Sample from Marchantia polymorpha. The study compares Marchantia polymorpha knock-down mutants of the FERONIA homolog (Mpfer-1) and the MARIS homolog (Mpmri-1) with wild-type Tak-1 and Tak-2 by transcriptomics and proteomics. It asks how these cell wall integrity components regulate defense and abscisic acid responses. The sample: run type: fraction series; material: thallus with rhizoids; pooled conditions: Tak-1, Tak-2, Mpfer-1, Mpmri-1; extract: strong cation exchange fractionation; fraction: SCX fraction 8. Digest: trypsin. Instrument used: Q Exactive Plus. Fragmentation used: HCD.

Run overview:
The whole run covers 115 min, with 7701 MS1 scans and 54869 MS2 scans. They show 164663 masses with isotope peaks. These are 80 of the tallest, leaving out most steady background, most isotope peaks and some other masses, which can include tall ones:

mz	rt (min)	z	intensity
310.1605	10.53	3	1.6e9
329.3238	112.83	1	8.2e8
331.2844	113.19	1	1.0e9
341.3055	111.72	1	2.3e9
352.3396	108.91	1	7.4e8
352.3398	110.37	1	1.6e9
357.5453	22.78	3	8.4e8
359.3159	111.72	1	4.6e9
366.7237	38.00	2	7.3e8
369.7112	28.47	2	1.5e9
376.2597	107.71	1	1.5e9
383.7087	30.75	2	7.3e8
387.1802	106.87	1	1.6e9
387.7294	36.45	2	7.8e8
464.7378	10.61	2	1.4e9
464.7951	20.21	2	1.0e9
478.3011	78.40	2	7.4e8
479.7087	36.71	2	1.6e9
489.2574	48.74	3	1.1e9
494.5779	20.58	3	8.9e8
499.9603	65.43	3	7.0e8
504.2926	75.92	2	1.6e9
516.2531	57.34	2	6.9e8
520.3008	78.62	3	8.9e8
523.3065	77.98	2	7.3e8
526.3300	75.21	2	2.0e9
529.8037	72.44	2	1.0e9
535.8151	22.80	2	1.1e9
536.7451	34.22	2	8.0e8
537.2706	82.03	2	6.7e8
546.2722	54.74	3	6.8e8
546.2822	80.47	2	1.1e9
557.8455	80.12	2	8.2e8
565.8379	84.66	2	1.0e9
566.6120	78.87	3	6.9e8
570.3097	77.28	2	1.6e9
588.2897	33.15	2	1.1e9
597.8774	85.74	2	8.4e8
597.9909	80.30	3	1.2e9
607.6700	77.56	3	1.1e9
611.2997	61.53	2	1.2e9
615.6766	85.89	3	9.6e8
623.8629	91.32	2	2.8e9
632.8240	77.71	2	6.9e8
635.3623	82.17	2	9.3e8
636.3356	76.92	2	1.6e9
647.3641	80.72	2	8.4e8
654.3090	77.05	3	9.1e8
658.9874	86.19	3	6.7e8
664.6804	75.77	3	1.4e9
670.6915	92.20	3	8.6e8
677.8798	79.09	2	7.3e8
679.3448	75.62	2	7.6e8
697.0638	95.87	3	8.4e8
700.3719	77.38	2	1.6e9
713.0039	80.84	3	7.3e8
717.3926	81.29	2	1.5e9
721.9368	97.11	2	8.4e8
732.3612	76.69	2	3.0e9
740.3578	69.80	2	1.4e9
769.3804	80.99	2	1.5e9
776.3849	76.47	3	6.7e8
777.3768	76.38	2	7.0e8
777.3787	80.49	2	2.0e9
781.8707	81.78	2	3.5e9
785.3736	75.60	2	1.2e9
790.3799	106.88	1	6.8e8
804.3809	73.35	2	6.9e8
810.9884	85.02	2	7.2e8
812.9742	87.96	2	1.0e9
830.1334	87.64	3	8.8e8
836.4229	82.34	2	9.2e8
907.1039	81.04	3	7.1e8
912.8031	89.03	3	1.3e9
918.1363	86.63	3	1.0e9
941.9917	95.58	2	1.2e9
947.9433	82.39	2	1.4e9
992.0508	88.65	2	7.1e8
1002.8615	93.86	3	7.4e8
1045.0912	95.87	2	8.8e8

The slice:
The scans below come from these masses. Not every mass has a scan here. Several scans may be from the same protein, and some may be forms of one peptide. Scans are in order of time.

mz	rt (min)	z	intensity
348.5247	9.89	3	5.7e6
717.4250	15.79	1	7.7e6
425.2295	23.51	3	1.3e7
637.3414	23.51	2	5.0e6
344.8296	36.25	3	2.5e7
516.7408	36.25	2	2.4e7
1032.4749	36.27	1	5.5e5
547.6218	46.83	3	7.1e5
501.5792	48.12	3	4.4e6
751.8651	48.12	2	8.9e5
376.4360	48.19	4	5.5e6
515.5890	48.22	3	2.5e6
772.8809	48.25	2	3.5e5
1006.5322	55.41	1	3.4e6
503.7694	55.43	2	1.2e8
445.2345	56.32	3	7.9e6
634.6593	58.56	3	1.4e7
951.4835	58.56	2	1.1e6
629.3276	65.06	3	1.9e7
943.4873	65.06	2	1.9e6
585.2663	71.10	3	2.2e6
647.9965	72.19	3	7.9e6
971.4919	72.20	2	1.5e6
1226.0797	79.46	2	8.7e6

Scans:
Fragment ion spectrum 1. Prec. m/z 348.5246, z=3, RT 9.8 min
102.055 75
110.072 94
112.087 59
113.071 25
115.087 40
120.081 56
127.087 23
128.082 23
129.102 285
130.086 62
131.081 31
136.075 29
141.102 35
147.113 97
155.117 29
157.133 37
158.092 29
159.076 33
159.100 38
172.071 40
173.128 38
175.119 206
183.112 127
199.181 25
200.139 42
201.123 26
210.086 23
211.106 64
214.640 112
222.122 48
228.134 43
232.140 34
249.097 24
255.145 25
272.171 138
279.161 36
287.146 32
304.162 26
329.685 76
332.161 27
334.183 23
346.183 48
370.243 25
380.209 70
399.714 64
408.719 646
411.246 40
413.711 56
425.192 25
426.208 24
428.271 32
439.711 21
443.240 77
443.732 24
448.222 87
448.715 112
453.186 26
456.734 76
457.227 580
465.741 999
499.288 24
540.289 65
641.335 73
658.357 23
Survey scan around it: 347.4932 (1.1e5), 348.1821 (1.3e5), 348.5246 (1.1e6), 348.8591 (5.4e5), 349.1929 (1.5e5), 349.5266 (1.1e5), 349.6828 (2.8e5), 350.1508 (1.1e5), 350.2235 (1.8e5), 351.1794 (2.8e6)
Leading candidate: LNGTTERPR 0.99
Fragment assignments: y8++ 465.741, y7++ 408.719, y8-NH3++ 457.227, y1+ 175.119, y2+ 272.171, y3++ 214.640, y5++ 329.685, y8-H2O++ 456.734, imm. E 102.055, y5-NH3+ 641.335, y6++ 380.209, y4-NH3+ 540.289, y7-H2O++ 399.714, b2-NH3+ 211.106, imm. R-NH3 112.087, b2+ 228.134, a2+ 200.139, internal NG 172.071, y3-NH3+ 411.246, y4++ 279.161, internal GT 159.076, y3+ 428.271, internal GT-CO 131.081, y1-NH3+ 158.092, y2-NH3+ 255.145, y5+ 658.357

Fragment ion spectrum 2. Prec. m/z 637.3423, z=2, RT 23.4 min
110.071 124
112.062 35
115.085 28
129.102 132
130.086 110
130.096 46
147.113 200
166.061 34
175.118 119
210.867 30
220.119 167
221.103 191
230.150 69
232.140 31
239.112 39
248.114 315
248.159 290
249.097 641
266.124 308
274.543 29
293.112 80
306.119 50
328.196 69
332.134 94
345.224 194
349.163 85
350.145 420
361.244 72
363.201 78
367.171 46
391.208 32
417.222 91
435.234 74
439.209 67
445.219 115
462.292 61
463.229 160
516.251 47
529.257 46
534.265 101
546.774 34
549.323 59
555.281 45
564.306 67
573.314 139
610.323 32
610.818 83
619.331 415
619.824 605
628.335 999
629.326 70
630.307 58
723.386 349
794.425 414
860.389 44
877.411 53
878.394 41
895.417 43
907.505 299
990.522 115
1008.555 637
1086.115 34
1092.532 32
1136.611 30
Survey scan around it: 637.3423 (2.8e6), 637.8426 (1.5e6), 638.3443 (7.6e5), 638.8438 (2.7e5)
Leading candidate: QHTLASSSTLTK 0.99
Fragment assignments: parent-H2O++ 628.335, b2-NH3+ 249.097, y10+ 1008.555, b3-NH3+ 350.145, y6-NH3+ 619.331, y8+ 794.425, y7+ 723.386, b2-H2O+ 248.114, b2+ 266.124, y9+ 907.505, y2+ 248.159, y1+ 147.113, internal HT-H2O 221.103, b4-NH3+ 463.229, y11++ 573.314, y1-H2O+ 129.102, imm. H 110.071, y1-NH3+ 130.086, b5-NH3+ 534.265, b3-H2O+ 349.163, y3+ 361.244, y2-H2O+ 230.150, y11-H2O++ 564.306, y4+ 462.292, y5+ 549.323, b3+ 367.171, b11-H2O++ 555.281, b9-H2O+ 895.417, internal HT 239.112

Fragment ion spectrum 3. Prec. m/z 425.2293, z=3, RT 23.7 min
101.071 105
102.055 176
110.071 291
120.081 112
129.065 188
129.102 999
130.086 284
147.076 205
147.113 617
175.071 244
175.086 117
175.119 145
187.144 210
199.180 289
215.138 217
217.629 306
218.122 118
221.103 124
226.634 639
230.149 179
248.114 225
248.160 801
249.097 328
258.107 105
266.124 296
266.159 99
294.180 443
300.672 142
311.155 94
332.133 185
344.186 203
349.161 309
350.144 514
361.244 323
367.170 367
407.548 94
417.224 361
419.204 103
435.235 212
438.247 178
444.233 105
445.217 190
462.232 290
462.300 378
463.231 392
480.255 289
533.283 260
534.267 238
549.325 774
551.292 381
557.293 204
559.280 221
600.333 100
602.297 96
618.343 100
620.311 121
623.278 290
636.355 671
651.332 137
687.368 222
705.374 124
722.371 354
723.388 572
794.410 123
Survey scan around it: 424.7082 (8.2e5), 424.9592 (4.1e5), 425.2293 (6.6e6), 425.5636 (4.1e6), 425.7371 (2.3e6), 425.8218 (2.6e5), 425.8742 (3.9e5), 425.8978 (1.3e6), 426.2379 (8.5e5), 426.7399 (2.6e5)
Same neutral mass as scan 2, at another charge and at about the same time. The peaks in common include scan 2's b2+, b3+, y1+, y2+, y3+, y5+ and y7+.
Leading candidate: QHTLASSSTLTK 0.99
Fragment assignments: y1-H2O+ 129.102, y2+ 248.160, y5+ 549.325, y6+ 636.355, y1+ 147.113, y7+ 723.388, b3-NH3+ 350.144, b4-NH3+ 463.231, b5+ 551.292, b3+ 367.170, b2-NH3+ 249.097, y3+ 361.244, b3-H2O+ 349.161, b2+ 266.124, imm. H 110.071, b4+ 480.255, y1-NH3+ 130.086, b5-H2O+ 533.283, internal SS 175.071, b5-NH3+ 534.267, b2-H2O+ 248.114, internal TL 215.138, internal TL-CO 187.144, internal SS-CO 147.076, y2-H2O+ 230.149, y7-H2O+ 705.374, b6-H2O+ 620.311, b3-H2O++ 175.086, a1+ 101.071, y6-H2O+ 618.343, y5-H2O++ 266.159, b6-NH3++ 311.155

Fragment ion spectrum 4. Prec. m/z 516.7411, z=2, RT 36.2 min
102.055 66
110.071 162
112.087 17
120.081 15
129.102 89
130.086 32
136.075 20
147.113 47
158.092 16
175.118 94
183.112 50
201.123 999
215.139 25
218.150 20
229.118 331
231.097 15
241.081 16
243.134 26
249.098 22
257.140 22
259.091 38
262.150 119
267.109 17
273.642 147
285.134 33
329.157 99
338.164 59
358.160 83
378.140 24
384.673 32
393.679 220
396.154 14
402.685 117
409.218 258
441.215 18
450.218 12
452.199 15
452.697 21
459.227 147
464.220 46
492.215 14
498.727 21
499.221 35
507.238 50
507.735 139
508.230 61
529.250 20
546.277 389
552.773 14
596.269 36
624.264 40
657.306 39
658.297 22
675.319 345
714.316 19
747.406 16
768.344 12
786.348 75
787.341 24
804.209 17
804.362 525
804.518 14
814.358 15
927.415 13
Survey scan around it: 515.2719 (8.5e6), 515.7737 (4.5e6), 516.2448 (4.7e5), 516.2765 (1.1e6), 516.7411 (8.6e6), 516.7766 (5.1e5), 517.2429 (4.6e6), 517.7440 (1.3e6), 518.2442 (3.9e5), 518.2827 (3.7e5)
Leading candidate: DLEEHFSR 0.99
Fragment assignments: a2+ 201.123, y6+ 804.362, y4+ 546.277, y5+ 675.319, b2+ 229.118, y3+ 409.218, y6-H2O++ 393.679, imm. H 110.071, y7++ 459.227, y4++ 273.642, parent-H2O++ 507.735, y2+ 262.150, y6++ 402.685, y5-H2O++ 329.157, y1+ 175.118, b3+ 358.160, y6-H2O+ 786.348, imm. E 102.055, parent-NH3++ 508.230, y5++ 338.164, b5+ 624.264, y5-H2O+ 657.306, internal EE 259.091, a5+ 596.269, internal HF 285.134, internal LE 243.134, internal LE-CO 215.139, internal EEH-H2O 378.140, y6-NH3+ 787.341, y5-NH3+ 658.297, internal EH-H2O 249.098, internal HF-CO 257.140, y4-NH3+ 529.250, internal EH 267.109, imm. R-NH3 112.087, y1-NH3+ 158.092, internal EE-H2O 241.081, internal EE-CO 231.097, imm. F 120.081, internal EEH 396.154, y7-H2O++ 450.218

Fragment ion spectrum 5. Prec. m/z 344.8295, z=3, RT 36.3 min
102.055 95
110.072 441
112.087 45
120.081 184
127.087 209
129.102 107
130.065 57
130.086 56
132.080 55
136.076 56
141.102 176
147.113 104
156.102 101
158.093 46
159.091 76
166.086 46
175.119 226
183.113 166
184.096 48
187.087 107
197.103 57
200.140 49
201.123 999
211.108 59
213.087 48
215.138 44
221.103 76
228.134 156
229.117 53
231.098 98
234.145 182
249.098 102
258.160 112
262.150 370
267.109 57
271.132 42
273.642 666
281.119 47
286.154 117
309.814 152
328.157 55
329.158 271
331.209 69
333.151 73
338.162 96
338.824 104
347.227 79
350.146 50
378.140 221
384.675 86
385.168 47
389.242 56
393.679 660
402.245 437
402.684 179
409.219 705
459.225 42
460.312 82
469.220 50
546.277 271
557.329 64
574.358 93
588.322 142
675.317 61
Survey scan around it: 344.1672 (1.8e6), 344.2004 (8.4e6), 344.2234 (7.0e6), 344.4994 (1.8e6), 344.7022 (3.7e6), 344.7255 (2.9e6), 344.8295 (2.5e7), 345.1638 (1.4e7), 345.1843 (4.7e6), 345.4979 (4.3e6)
The same neutral mass as scan 4, at another charge and at about the same time. The peaks in common include that scan's y2+, y3+, y4+, y4++, y5+, y5++, y6++ and y7++.
Leading candidate: DLEEHFSR 0.99
Fragment assignments: a2+ 201.123, y3+ 409.219, y4++ 273.642, y6-H2O++ 393.679, imm. H 110.072, y2+ 262.150, y5-H2O++ 329.158, y4+ 546.277, y1+ 175.119, imm. F 120.081, y6++ 402.684, parent-H2O+++ 338.824, internal EH-H2O 249.098, y5++ 338.162, imm. E 102.055, y5+ 675.317, b2-H2O+ 211.108, internal EH 267.109, b2+ 229.117, y1-NH3+ 158.093, imm. R-NH3 112.087, y7++ 459.225

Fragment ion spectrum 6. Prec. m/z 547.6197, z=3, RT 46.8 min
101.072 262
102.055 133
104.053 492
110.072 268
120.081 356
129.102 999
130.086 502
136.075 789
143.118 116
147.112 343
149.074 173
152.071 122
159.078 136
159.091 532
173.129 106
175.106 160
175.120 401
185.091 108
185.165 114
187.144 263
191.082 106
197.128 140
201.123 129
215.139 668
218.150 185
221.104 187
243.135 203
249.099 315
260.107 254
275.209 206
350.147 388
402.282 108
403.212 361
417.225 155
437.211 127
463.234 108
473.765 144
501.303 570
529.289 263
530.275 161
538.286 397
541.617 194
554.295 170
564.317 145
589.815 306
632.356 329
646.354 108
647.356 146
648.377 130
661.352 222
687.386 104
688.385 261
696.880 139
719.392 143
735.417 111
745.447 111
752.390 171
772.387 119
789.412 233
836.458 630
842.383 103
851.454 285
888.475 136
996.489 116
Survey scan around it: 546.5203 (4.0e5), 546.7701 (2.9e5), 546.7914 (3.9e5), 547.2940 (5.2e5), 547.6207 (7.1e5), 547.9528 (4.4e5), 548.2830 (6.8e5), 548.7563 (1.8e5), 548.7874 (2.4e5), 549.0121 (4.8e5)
Leading candidate: (pyro)-QHTLASSSTLTKPMR 0.99
Fragment assignments: imm. M 104.053, y1+ 175.120, b3+ 350.147, y3+ 403.212, y5+ 632.356, b2+ 249.099, y11++ 589.815, imm. H 110.072, imm. Q 101.072, parent-H2O+++ 541.617, a2+ 221.104, y10++ 554.295, y13++ 696.880, y6+ 745.447, b4+ 463.234, y12++ 646.354

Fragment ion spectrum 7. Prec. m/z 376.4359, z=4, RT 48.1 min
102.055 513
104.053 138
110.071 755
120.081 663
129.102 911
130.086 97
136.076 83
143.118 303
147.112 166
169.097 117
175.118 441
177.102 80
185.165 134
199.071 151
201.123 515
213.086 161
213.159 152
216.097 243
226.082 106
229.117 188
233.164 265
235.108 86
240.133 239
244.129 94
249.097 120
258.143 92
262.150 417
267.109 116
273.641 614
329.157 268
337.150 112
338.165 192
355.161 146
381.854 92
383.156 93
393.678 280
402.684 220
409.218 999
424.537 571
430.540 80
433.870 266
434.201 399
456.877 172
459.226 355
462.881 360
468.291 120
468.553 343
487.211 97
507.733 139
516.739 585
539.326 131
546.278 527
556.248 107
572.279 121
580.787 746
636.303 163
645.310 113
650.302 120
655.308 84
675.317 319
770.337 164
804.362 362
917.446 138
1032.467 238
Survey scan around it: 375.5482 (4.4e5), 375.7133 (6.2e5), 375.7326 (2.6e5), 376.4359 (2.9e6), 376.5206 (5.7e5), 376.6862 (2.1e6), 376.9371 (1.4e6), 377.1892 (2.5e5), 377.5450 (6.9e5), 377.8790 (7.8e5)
Compared with scan 4, the neutral mass is about 470.25 Da heavier. The peaks in common include that scan's y3+, y4+, y4++, y5+, y5++, y6+, y6++ and y7++.
Leading candidate: VNEKDLEEHFSR 0.99
Fragment assignments: y3+ 409.218, imm. H 110.071, y9++ 580.787, imm. F 120.081, y4++ 273.641, y8++ 516.739, y4+ 546.278, internal DL-CO 201.123, imm. E 102.055, y1+ 175.118, y2+ 262.150, y6+ 804.362, y7++ 459.226, y11+++ 468.553, y5+ 675.317, y6-H2O++ 393.678, y5-H2O++ 329.157, internal EK-H2O 240.133, y8+ 1032.467, y6++ 402.684, y5++ 338.165, internal DL 229.117, y10-H2O++ 636.303, y8-H2O++ 507.733, y7+ 917.446, y9-NH3++ 572.279, internal EH-H2O 249.097, internal EH 267.109, y10++ 645.310, internal NEKD 487.211, internal KD 244.129, internal EK 258.143, internal FS 235.108, y10+++ 430.540

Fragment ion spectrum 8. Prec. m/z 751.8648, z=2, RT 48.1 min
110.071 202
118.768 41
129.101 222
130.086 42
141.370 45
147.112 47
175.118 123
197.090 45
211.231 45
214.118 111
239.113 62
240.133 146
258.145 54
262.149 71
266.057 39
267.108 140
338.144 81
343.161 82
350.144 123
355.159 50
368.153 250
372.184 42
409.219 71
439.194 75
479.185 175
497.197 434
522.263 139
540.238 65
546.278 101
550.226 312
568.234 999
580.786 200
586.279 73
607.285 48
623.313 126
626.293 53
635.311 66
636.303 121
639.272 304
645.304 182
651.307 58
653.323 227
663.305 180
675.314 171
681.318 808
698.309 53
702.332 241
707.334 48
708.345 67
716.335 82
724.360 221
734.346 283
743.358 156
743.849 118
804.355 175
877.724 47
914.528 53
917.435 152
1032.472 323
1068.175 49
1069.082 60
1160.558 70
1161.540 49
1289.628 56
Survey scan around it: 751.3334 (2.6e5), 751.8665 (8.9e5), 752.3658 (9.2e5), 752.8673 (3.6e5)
The same neutral mass as scan 7, in a different charge state and at about the same time. Recurring here: scan 7's y3+, y4+, y5+, y6+, y7+, y8+, y9++ and y10++.
Leading candidate: VNEKDLEEHFSR 0.99
Fragment assignments: y8+ 1032.472, y11++ 702.332, imm. H 110.071, y9++ 580.786, y10++ 645.304, y6+ 804.355, y5+ 675.314, parent-NH3++ 743.358, y7+ 917.435, y1+ 175.118, y10-H2O++ 636.303, b2+ 214.118, y4+ 546.278, b3+ 343.161, b5+ 586.279, y3+ 409.219, y2+ 262.149, y9+ 1160.558, y10+ 1289.628, b2-NH3+ 197.090, internal NEK 372.184

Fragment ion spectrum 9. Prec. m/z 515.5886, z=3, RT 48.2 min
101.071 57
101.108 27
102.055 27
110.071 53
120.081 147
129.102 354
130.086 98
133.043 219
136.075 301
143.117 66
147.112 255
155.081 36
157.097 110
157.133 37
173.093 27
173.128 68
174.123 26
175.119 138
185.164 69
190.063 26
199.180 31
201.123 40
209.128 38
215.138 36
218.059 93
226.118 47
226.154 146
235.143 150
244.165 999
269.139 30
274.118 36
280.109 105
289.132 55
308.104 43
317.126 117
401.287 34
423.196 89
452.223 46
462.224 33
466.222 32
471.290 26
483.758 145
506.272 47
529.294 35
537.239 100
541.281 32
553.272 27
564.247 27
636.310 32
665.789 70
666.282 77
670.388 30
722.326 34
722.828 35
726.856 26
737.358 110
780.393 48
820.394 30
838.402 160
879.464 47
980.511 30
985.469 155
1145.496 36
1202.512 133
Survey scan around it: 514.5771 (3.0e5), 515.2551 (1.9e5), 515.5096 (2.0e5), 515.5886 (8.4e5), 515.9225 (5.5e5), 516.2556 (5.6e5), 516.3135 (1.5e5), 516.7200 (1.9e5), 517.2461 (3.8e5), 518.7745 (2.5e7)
Leading candidate: VGC(cam)FTTVNHGIDPK 0.99
Fragment assignments: y2+ 244.165, a2+ 129.102, y1+ 147.112, imm. C(cam) 133.043, imm. F 120.081, y2-H2O+ 226.154, b3+ 317.126, b2+ 157.097, internal C(cam)F-CO 280.109, b10++ 537.239, y1-NH3+ 130.086, internal GC(cam) 218.059, internal HGID 423.196, b6+ 666.282, internal TV-CO 173.128, a3+ 289.132, imm. H 110.071, y7+ 780.393, y8+ 879.464, internal TVNH 452.223, internal C(cam)F 308.104, internal TV 201.123, y5+ 529.294, y10++ 541.281, y9+ 980.511, imm. K 101.108, internal GC(cam)-CO 190.063

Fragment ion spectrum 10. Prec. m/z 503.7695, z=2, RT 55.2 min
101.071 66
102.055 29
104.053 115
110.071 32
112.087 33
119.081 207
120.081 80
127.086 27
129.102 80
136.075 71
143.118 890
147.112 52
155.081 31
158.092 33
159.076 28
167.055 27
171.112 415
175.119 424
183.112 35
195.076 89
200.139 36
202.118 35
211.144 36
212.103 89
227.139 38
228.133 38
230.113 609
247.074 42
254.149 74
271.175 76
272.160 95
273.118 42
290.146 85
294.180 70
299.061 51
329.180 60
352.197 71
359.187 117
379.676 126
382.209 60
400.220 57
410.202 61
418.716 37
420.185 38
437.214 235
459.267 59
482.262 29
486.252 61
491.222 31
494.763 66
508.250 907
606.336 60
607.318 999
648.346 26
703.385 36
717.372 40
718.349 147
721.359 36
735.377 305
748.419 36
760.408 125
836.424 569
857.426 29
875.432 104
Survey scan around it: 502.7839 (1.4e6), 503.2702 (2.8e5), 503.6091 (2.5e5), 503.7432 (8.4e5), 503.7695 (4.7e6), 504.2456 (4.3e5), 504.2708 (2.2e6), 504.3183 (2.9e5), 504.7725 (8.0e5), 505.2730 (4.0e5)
Leading candidate: GITQVAFDR 0.99
Fragment assignments: y5+ 607.318, y4+ 508.250, a2+ 143.118, internal TQ 230.113, y7+ 836.424, y1+ 175.119, b2+ 171.112, y6+ 735.377, y3+ 437.214, y6-NH3+ 718.349, y6-H2O++ 359.187, b3+ 272.160, internal TQ-H2O 212.103, y2+ 290.146, imm. F 120.081, b3-H2O+ 254.149, imm. Q 101.071, parent-H2O++ 494.763, y7-NH3++ 410.202, b4-H2O+ 382.209, internal TQV 329.180, b4+ 400.220, y2-NH3+ 273.118, y6-H2O+ 717.372, internal QV 228.133, y3-NH3+ 420.185, y7++ 418.716, internal QV-CO 200.139, internal TQ-CO 202.118, imm. R-NH3 112.087, y1-NH3+ 158.092, y4-NH3+ 491.222, b5-NH3+ 482.262

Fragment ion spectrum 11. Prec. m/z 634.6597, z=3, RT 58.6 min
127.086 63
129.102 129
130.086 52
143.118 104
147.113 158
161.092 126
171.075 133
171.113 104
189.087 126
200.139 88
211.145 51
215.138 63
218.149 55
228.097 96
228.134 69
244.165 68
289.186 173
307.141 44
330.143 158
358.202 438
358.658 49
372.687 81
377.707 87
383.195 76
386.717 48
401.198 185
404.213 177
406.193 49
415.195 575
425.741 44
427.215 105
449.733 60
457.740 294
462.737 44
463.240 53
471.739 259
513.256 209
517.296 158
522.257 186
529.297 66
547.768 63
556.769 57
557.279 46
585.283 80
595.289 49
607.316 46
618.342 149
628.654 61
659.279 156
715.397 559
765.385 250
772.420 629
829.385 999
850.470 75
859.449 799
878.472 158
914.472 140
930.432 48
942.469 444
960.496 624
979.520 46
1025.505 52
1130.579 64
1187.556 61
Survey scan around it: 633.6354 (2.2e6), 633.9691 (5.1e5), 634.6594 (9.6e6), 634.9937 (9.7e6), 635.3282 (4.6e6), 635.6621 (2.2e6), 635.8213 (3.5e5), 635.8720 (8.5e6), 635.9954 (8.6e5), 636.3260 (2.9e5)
Leading candidate: PM(ox)REELGITSGPTIDAAK 0.95 or P(ox)MREELGITSGPTIDAAK 0.05
These differ only in where the modification sits.
Fragment assignments under the best match: b7+ 829.385, y9+ 859.449, y8+ 772.420, y10+ 960.496, b7++ 415.195, y7+ 715.397, b8+ 942.469, y7++ 358.202, b8++ 471.739, b7-CH4SO+ 765.385, b9-H2O++ 513.256, b9++ 522.257, b3+ 401.198, y4+ 404.213, y3+ 289.186, y1+ 147.113, y5+ 517.296, b5++ 330.143, b8-CH4SO+ 878.472, b5+ 659.279, y6+ 618.342, a8+ 914.472, internal TS-H2O 171.075, y1-H2O+ 129.102, internal TS-CO 161.092, internal TS 189.087, internal PTID 427.215, internal LG-CO 143.118, internal LG 171.113, y2-H2O+ 200.139, y8-H2O++ 377.707, b11-H2O++ 585.283, internal IT 215.138, parent-H2O+++ 628.654, b10-H2O++ 556.769, y2+ 218.149, y1-NH3+ 130.086, b9-H2O+ 1025.505, b7-H2O++ 406.193, b9-CH4SO+ 979.520, b8-H2O++ 462.737

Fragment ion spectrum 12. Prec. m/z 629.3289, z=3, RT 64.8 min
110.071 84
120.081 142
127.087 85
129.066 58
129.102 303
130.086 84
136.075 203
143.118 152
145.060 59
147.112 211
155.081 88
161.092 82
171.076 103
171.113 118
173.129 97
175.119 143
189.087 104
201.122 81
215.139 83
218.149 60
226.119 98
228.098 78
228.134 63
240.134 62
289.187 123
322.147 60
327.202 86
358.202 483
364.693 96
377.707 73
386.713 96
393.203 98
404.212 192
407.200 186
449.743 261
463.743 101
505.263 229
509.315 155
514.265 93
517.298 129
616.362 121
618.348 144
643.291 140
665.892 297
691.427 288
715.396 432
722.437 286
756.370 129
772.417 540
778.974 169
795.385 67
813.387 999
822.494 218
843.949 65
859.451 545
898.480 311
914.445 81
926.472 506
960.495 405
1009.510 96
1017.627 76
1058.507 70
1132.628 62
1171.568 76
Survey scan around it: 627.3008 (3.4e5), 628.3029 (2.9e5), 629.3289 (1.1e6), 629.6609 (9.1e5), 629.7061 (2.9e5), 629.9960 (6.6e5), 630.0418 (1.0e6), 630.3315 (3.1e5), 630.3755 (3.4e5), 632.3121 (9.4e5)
Against scan 11, this peptide measures about 15.99 Da lighter. Shared peaks include that scan's y4+, y5+, y6+, y7+, y7++, y8+, y9+ and y10+. Moved by the same mass, divided by the ion's charge: that scan's b5+ to 643.291, b5++ to 322.147, b7+ to 813.387, b7++ to 407.200, b8+ to 926.472.
Leading candidate: PMREELGITSGPTIDAAK 0.99
Fragment assignments: b7+ 813.387, y9+ 859.451, y8+ 772.417, b8+ 926.472, y7++ 358.202, y7+ 715.396, y10+ 960.495, a8+ 898.480, y1-H2O+ 129.102, b9-H2O++ 505.263, y1+ 147.112, y4+ 404.212, b7++ 407.200, internal LG-CO 143.118, y6+ 618.348, b5+ 643.291, y5+ 517.298, b6+ 756.370, y3+ 289.187, internal LG 171.113, internal TS 189.087, internal TS-H2O 171.076, b8++ 463.743, y8++ 386.713, b9-H2O+ 1009.510, b9++ 514.265, internal GP 155.081, internal GP-CO 127.087, y1-NH3+ 130.086, internal IT 215.139, internal TS-CO 161.092, y2-NH3+ 201.122, b11+ 1171.568, y8-H2O++ 377.707, b7-H2O+ 795.385, b5++ 322.147, y2+ 218.149, internal SG 145.060

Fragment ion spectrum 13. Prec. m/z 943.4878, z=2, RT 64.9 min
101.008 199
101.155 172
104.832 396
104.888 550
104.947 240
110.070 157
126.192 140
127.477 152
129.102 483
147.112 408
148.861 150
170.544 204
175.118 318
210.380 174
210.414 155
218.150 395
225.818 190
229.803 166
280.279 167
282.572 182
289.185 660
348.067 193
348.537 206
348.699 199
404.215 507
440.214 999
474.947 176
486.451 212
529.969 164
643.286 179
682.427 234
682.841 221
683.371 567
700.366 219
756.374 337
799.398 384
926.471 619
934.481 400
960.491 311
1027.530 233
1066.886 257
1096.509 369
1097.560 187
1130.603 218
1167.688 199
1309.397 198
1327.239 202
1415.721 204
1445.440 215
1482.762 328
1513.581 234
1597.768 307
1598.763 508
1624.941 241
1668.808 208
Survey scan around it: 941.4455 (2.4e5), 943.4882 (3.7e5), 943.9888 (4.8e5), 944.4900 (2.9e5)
Same neutral mass as scan 12, in a different charge state and at about the same time. The peaks in common include that scan's b5+, b6+, b8+, y1+, y2+, y3+, y4+ and y10+.
Leading candidate: PMREELGITSGPTIDAAK 0.90
Fragment assignments: y3+ 289.185, b8+ 926.471, b15+ iso1 1598.763, y4+ 404.215, y1-H2O+ 129.102, y1+ 147.112, parent-H2O++ 934.481, y2+ 218.150, b15++ 799.398, b6+ 756.374, b14+ 1482.762, y10+ 960.491, b15+ 1597.768, b9+ 1027.530, y12+ 1130.603, b16+ 1668.808, b5+ 643.286

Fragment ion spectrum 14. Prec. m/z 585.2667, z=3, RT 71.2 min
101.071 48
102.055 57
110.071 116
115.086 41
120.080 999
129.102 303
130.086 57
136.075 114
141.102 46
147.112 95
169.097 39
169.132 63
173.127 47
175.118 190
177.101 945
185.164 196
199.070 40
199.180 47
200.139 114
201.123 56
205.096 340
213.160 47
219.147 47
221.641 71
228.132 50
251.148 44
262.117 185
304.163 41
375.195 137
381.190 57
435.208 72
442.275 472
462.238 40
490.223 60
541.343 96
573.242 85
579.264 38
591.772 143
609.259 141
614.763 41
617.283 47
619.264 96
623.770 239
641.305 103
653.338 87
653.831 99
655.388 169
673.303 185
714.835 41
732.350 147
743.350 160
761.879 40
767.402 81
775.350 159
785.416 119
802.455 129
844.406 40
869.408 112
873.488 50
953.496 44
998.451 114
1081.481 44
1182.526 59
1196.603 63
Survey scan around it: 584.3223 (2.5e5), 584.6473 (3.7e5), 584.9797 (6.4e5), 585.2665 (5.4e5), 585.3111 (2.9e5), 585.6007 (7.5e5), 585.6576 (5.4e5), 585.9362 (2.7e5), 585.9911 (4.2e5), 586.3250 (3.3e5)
Leading candidate: GFGFVTM(ox)EHLEDAER 0.99
Fragment assignments: imm. F 120.080, a2+ 177.101, b2+ 205.096, y10++ 623.770, y1+ 175.118, b3+ 262.117, y11++ 673.303, y13-CH4SO++ 743.350, y13++ 775.350, y6+ 732.350, y10-CH4SO++ 591.772, y3+ 375.195, imm. H 110.071, y8+ 998.451, y7+ 869.408, y11-CH4SO++ 641.305, y5+ 619.264, y9++ 573.242, y7++ 435.208, y4+ 490.223, y10-CH4SO+ 1182.526, imm. E 102.055, internal VT 201.123, internal VT-CO 173.127, internal HL 251.148, y9-CH4SO+ 1081.481, y2+ 304.163, y10-H2O++ 614.763, parent-H2O+++ 579.264

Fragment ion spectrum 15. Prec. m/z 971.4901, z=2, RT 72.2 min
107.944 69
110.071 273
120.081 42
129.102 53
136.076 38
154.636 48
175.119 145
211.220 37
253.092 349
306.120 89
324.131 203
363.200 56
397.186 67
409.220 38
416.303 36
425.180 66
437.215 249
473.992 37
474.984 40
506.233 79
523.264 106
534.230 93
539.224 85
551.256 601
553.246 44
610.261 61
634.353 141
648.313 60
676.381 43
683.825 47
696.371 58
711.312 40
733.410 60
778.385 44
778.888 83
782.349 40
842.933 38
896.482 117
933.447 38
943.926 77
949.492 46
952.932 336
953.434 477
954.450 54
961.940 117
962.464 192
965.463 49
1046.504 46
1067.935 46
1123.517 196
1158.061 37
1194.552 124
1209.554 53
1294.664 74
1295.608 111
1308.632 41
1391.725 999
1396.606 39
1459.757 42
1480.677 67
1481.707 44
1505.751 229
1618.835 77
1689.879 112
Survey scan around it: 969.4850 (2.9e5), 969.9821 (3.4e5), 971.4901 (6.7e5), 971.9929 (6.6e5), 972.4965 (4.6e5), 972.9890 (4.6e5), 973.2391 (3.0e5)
Leading candidate: HDALNPGNNLYVTGLSTR 0.99
Fragment assignments: y13+ 1391.725, b5+ 551.256, b2+ 253.092, imm. H 110.071, b4+ 437.215, y14+ 1505.751, b3+ 324.131, y1+ 175.119, y6+ 634.353, y8+ 896.482, y16+ 1689.879, a5+ 523.264, b5-NH3+ 534.230, b3-H2O+ 306.120, y15+ 1618.835, y12+ 1294.664, b6+ 648.313, y7+ 733.410, y13++ 696.371, y3+ 363.200, b11+ 1209.554, b10+ 1046.504, b12+ 1308.632, a4+ 409.220, imm. Y 136.076

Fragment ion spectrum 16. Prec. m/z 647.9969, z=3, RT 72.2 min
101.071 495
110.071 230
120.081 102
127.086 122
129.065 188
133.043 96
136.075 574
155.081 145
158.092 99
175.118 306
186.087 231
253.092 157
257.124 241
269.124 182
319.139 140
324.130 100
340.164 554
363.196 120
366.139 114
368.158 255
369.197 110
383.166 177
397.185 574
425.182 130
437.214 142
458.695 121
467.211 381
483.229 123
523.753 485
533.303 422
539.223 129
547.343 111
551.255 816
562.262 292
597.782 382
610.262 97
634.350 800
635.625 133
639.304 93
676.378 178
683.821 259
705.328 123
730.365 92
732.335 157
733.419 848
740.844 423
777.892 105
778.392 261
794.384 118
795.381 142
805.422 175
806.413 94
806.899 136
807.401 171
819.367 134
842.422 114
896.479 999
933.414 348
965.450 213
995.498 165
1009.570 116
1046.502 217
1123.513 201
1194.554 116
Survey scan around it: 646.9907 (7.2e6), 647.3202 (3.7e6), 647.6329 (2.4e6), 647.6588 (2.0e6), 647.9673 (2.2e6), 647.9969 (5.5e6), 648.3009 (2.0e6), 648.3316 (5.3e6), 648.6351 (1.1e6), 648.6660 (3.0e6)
The same neutral mass as scan 15, in a different charge state and at about the same time. Shared peaks include scan 15's b4+, b5+, b10+, y1+, y3+, y6+, y7+ and y8+.
Leading candidate: HDALNPGNNLYVTGLSTR 0.99
Fragment assignments: y8+ 896.479, y7+ 733.419, b5+ 551.255, y6+ 634.350, imm. Y 136.075, b10++ 523.753, y5+ 533.303, b9++ 467.211, b9+ 933.414, y1+ 175.118, imm. H 110.071, b10+ 1046.502, internal NPG 269.124, internal NPGN 383.166, b2+ 253.092, internal PG 155.081, b4+ 437.214, b8+ 819.367, b7+ 705.328, internal PG-CO 127.086, b9-NH3++ 458.695, y3+ 363.196, y9+ 1009.570, b3+ 324.130, y1-NH3+ 158.092

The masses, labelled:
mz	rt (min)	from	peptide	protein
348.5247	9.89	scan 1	LNGTTERPR	Large ribosomal subunit protein uL18c (A0AAF6BPX2)
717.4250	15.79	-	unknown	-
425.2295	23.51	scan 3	QHTLASSSTLTK	Large ribosomal subunit protein uL18c (A0AAF6BPX2)
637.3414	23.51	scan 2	QHTLASSSTLTK	Large ribosomal subunit protein uL18c (A0AAF6BPX2)
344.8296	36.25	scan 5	DLEEHFSR	RRM domain-containing protein (A0A176W0S2)
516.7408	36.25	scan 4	DLEEHFSR	RRM domain-containing protein (A0A176W0S2)
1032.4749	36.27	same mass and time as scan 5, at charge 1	DLEEHFSR	RRM domain-containing protein (A0A176W0S2)
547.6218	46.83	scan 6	(pyro)-QHTLASSSTLTKPMR	Large ribosomal subunit protein uL18c (A0AAF6BPX2)
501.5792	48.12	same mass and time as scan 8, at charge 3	VNEKDLEEHFSR	RRM domain-containing protein (A0A176W0S2)
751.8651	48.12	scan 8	VNEKDLEEHFSR	RRM domain-containing protein (A0A176W0S2)
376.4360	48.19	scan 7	VNEKDLEEHFSR	RRM domain-containing protein (A0A176W0S2)
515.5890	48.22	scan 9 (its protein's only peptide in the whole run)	VGC(cam)FTTVNHGIDPK	Fe2OG dioxygenase domain-containing protein (A0AAF6BMA6) (rests on one peptide)
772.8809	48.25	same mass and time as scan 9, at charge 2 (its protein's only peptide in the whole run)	VGC(cam)FTTVNHGIDPK	Fe2OG dioxygenase domain-containing protein (A0AAF6BMA6) (rests on one peptide)
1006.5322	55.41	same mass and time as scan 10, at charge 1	GITQVAFDR	Large ribosomal subunit protein uL18c (A0AAF6BPX2)
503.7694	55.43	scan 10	GITQVAFDR	Large ribosomal subunit protein uL18c (A0AAF6BPX2)
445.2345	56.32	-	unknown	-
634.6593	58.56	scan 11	PM(ox)REELGITSGPTIDAAK (site uncertain)	Large ribosomal subunit protein uL18c (A0AAF6BPX2)
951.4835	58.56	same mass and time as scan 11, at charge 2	PM(ox)REELGITSGPTIDAAK (site uncertain)	Large ribosomal subunit protein uL18c (A0AAF6BPX2)
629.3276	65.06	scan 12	PMREELGITSGPTIDAAK	Large ribosomal subunit protein uL18c (A0AAF6BPX2)
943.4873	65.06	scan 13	PMREELGITSGPTIDAAK	Large ribosomal subunit protein uL18c (A0AAF6BPX2)
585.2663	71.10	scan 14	GFGFVTM(ox)EHLEDAER	RRM domain-containing protein (A0A176W0S2)
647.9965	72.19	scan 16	HDALNPGNNLYVTGLSTR	RRM domain-containing protein (A0A176W0S2)
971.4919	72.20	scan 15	HDALNPGNNLYVTGLSTR	RRM domain-containing protein (A0A176W0S2)
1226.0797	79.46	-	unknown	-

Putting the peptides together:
- Scans 1, 2, 3, 6, 10, 11, 12 and 13: 5 peptides of Large ribosomal subunit protein uL18c (Mp_6g08500, A0AAF6BPX2). These scans cover residues 84-92, 112-141 and 155-163 of its 186 residues.
- Scans 4, 5, 7, 8, 14, 15 and 16: 4 peptides of RRM domain-containing protein (AXG93_3437s1030, A0A176W0S2). These scans cover residues 50-79 and 99-113 of its 214 residues.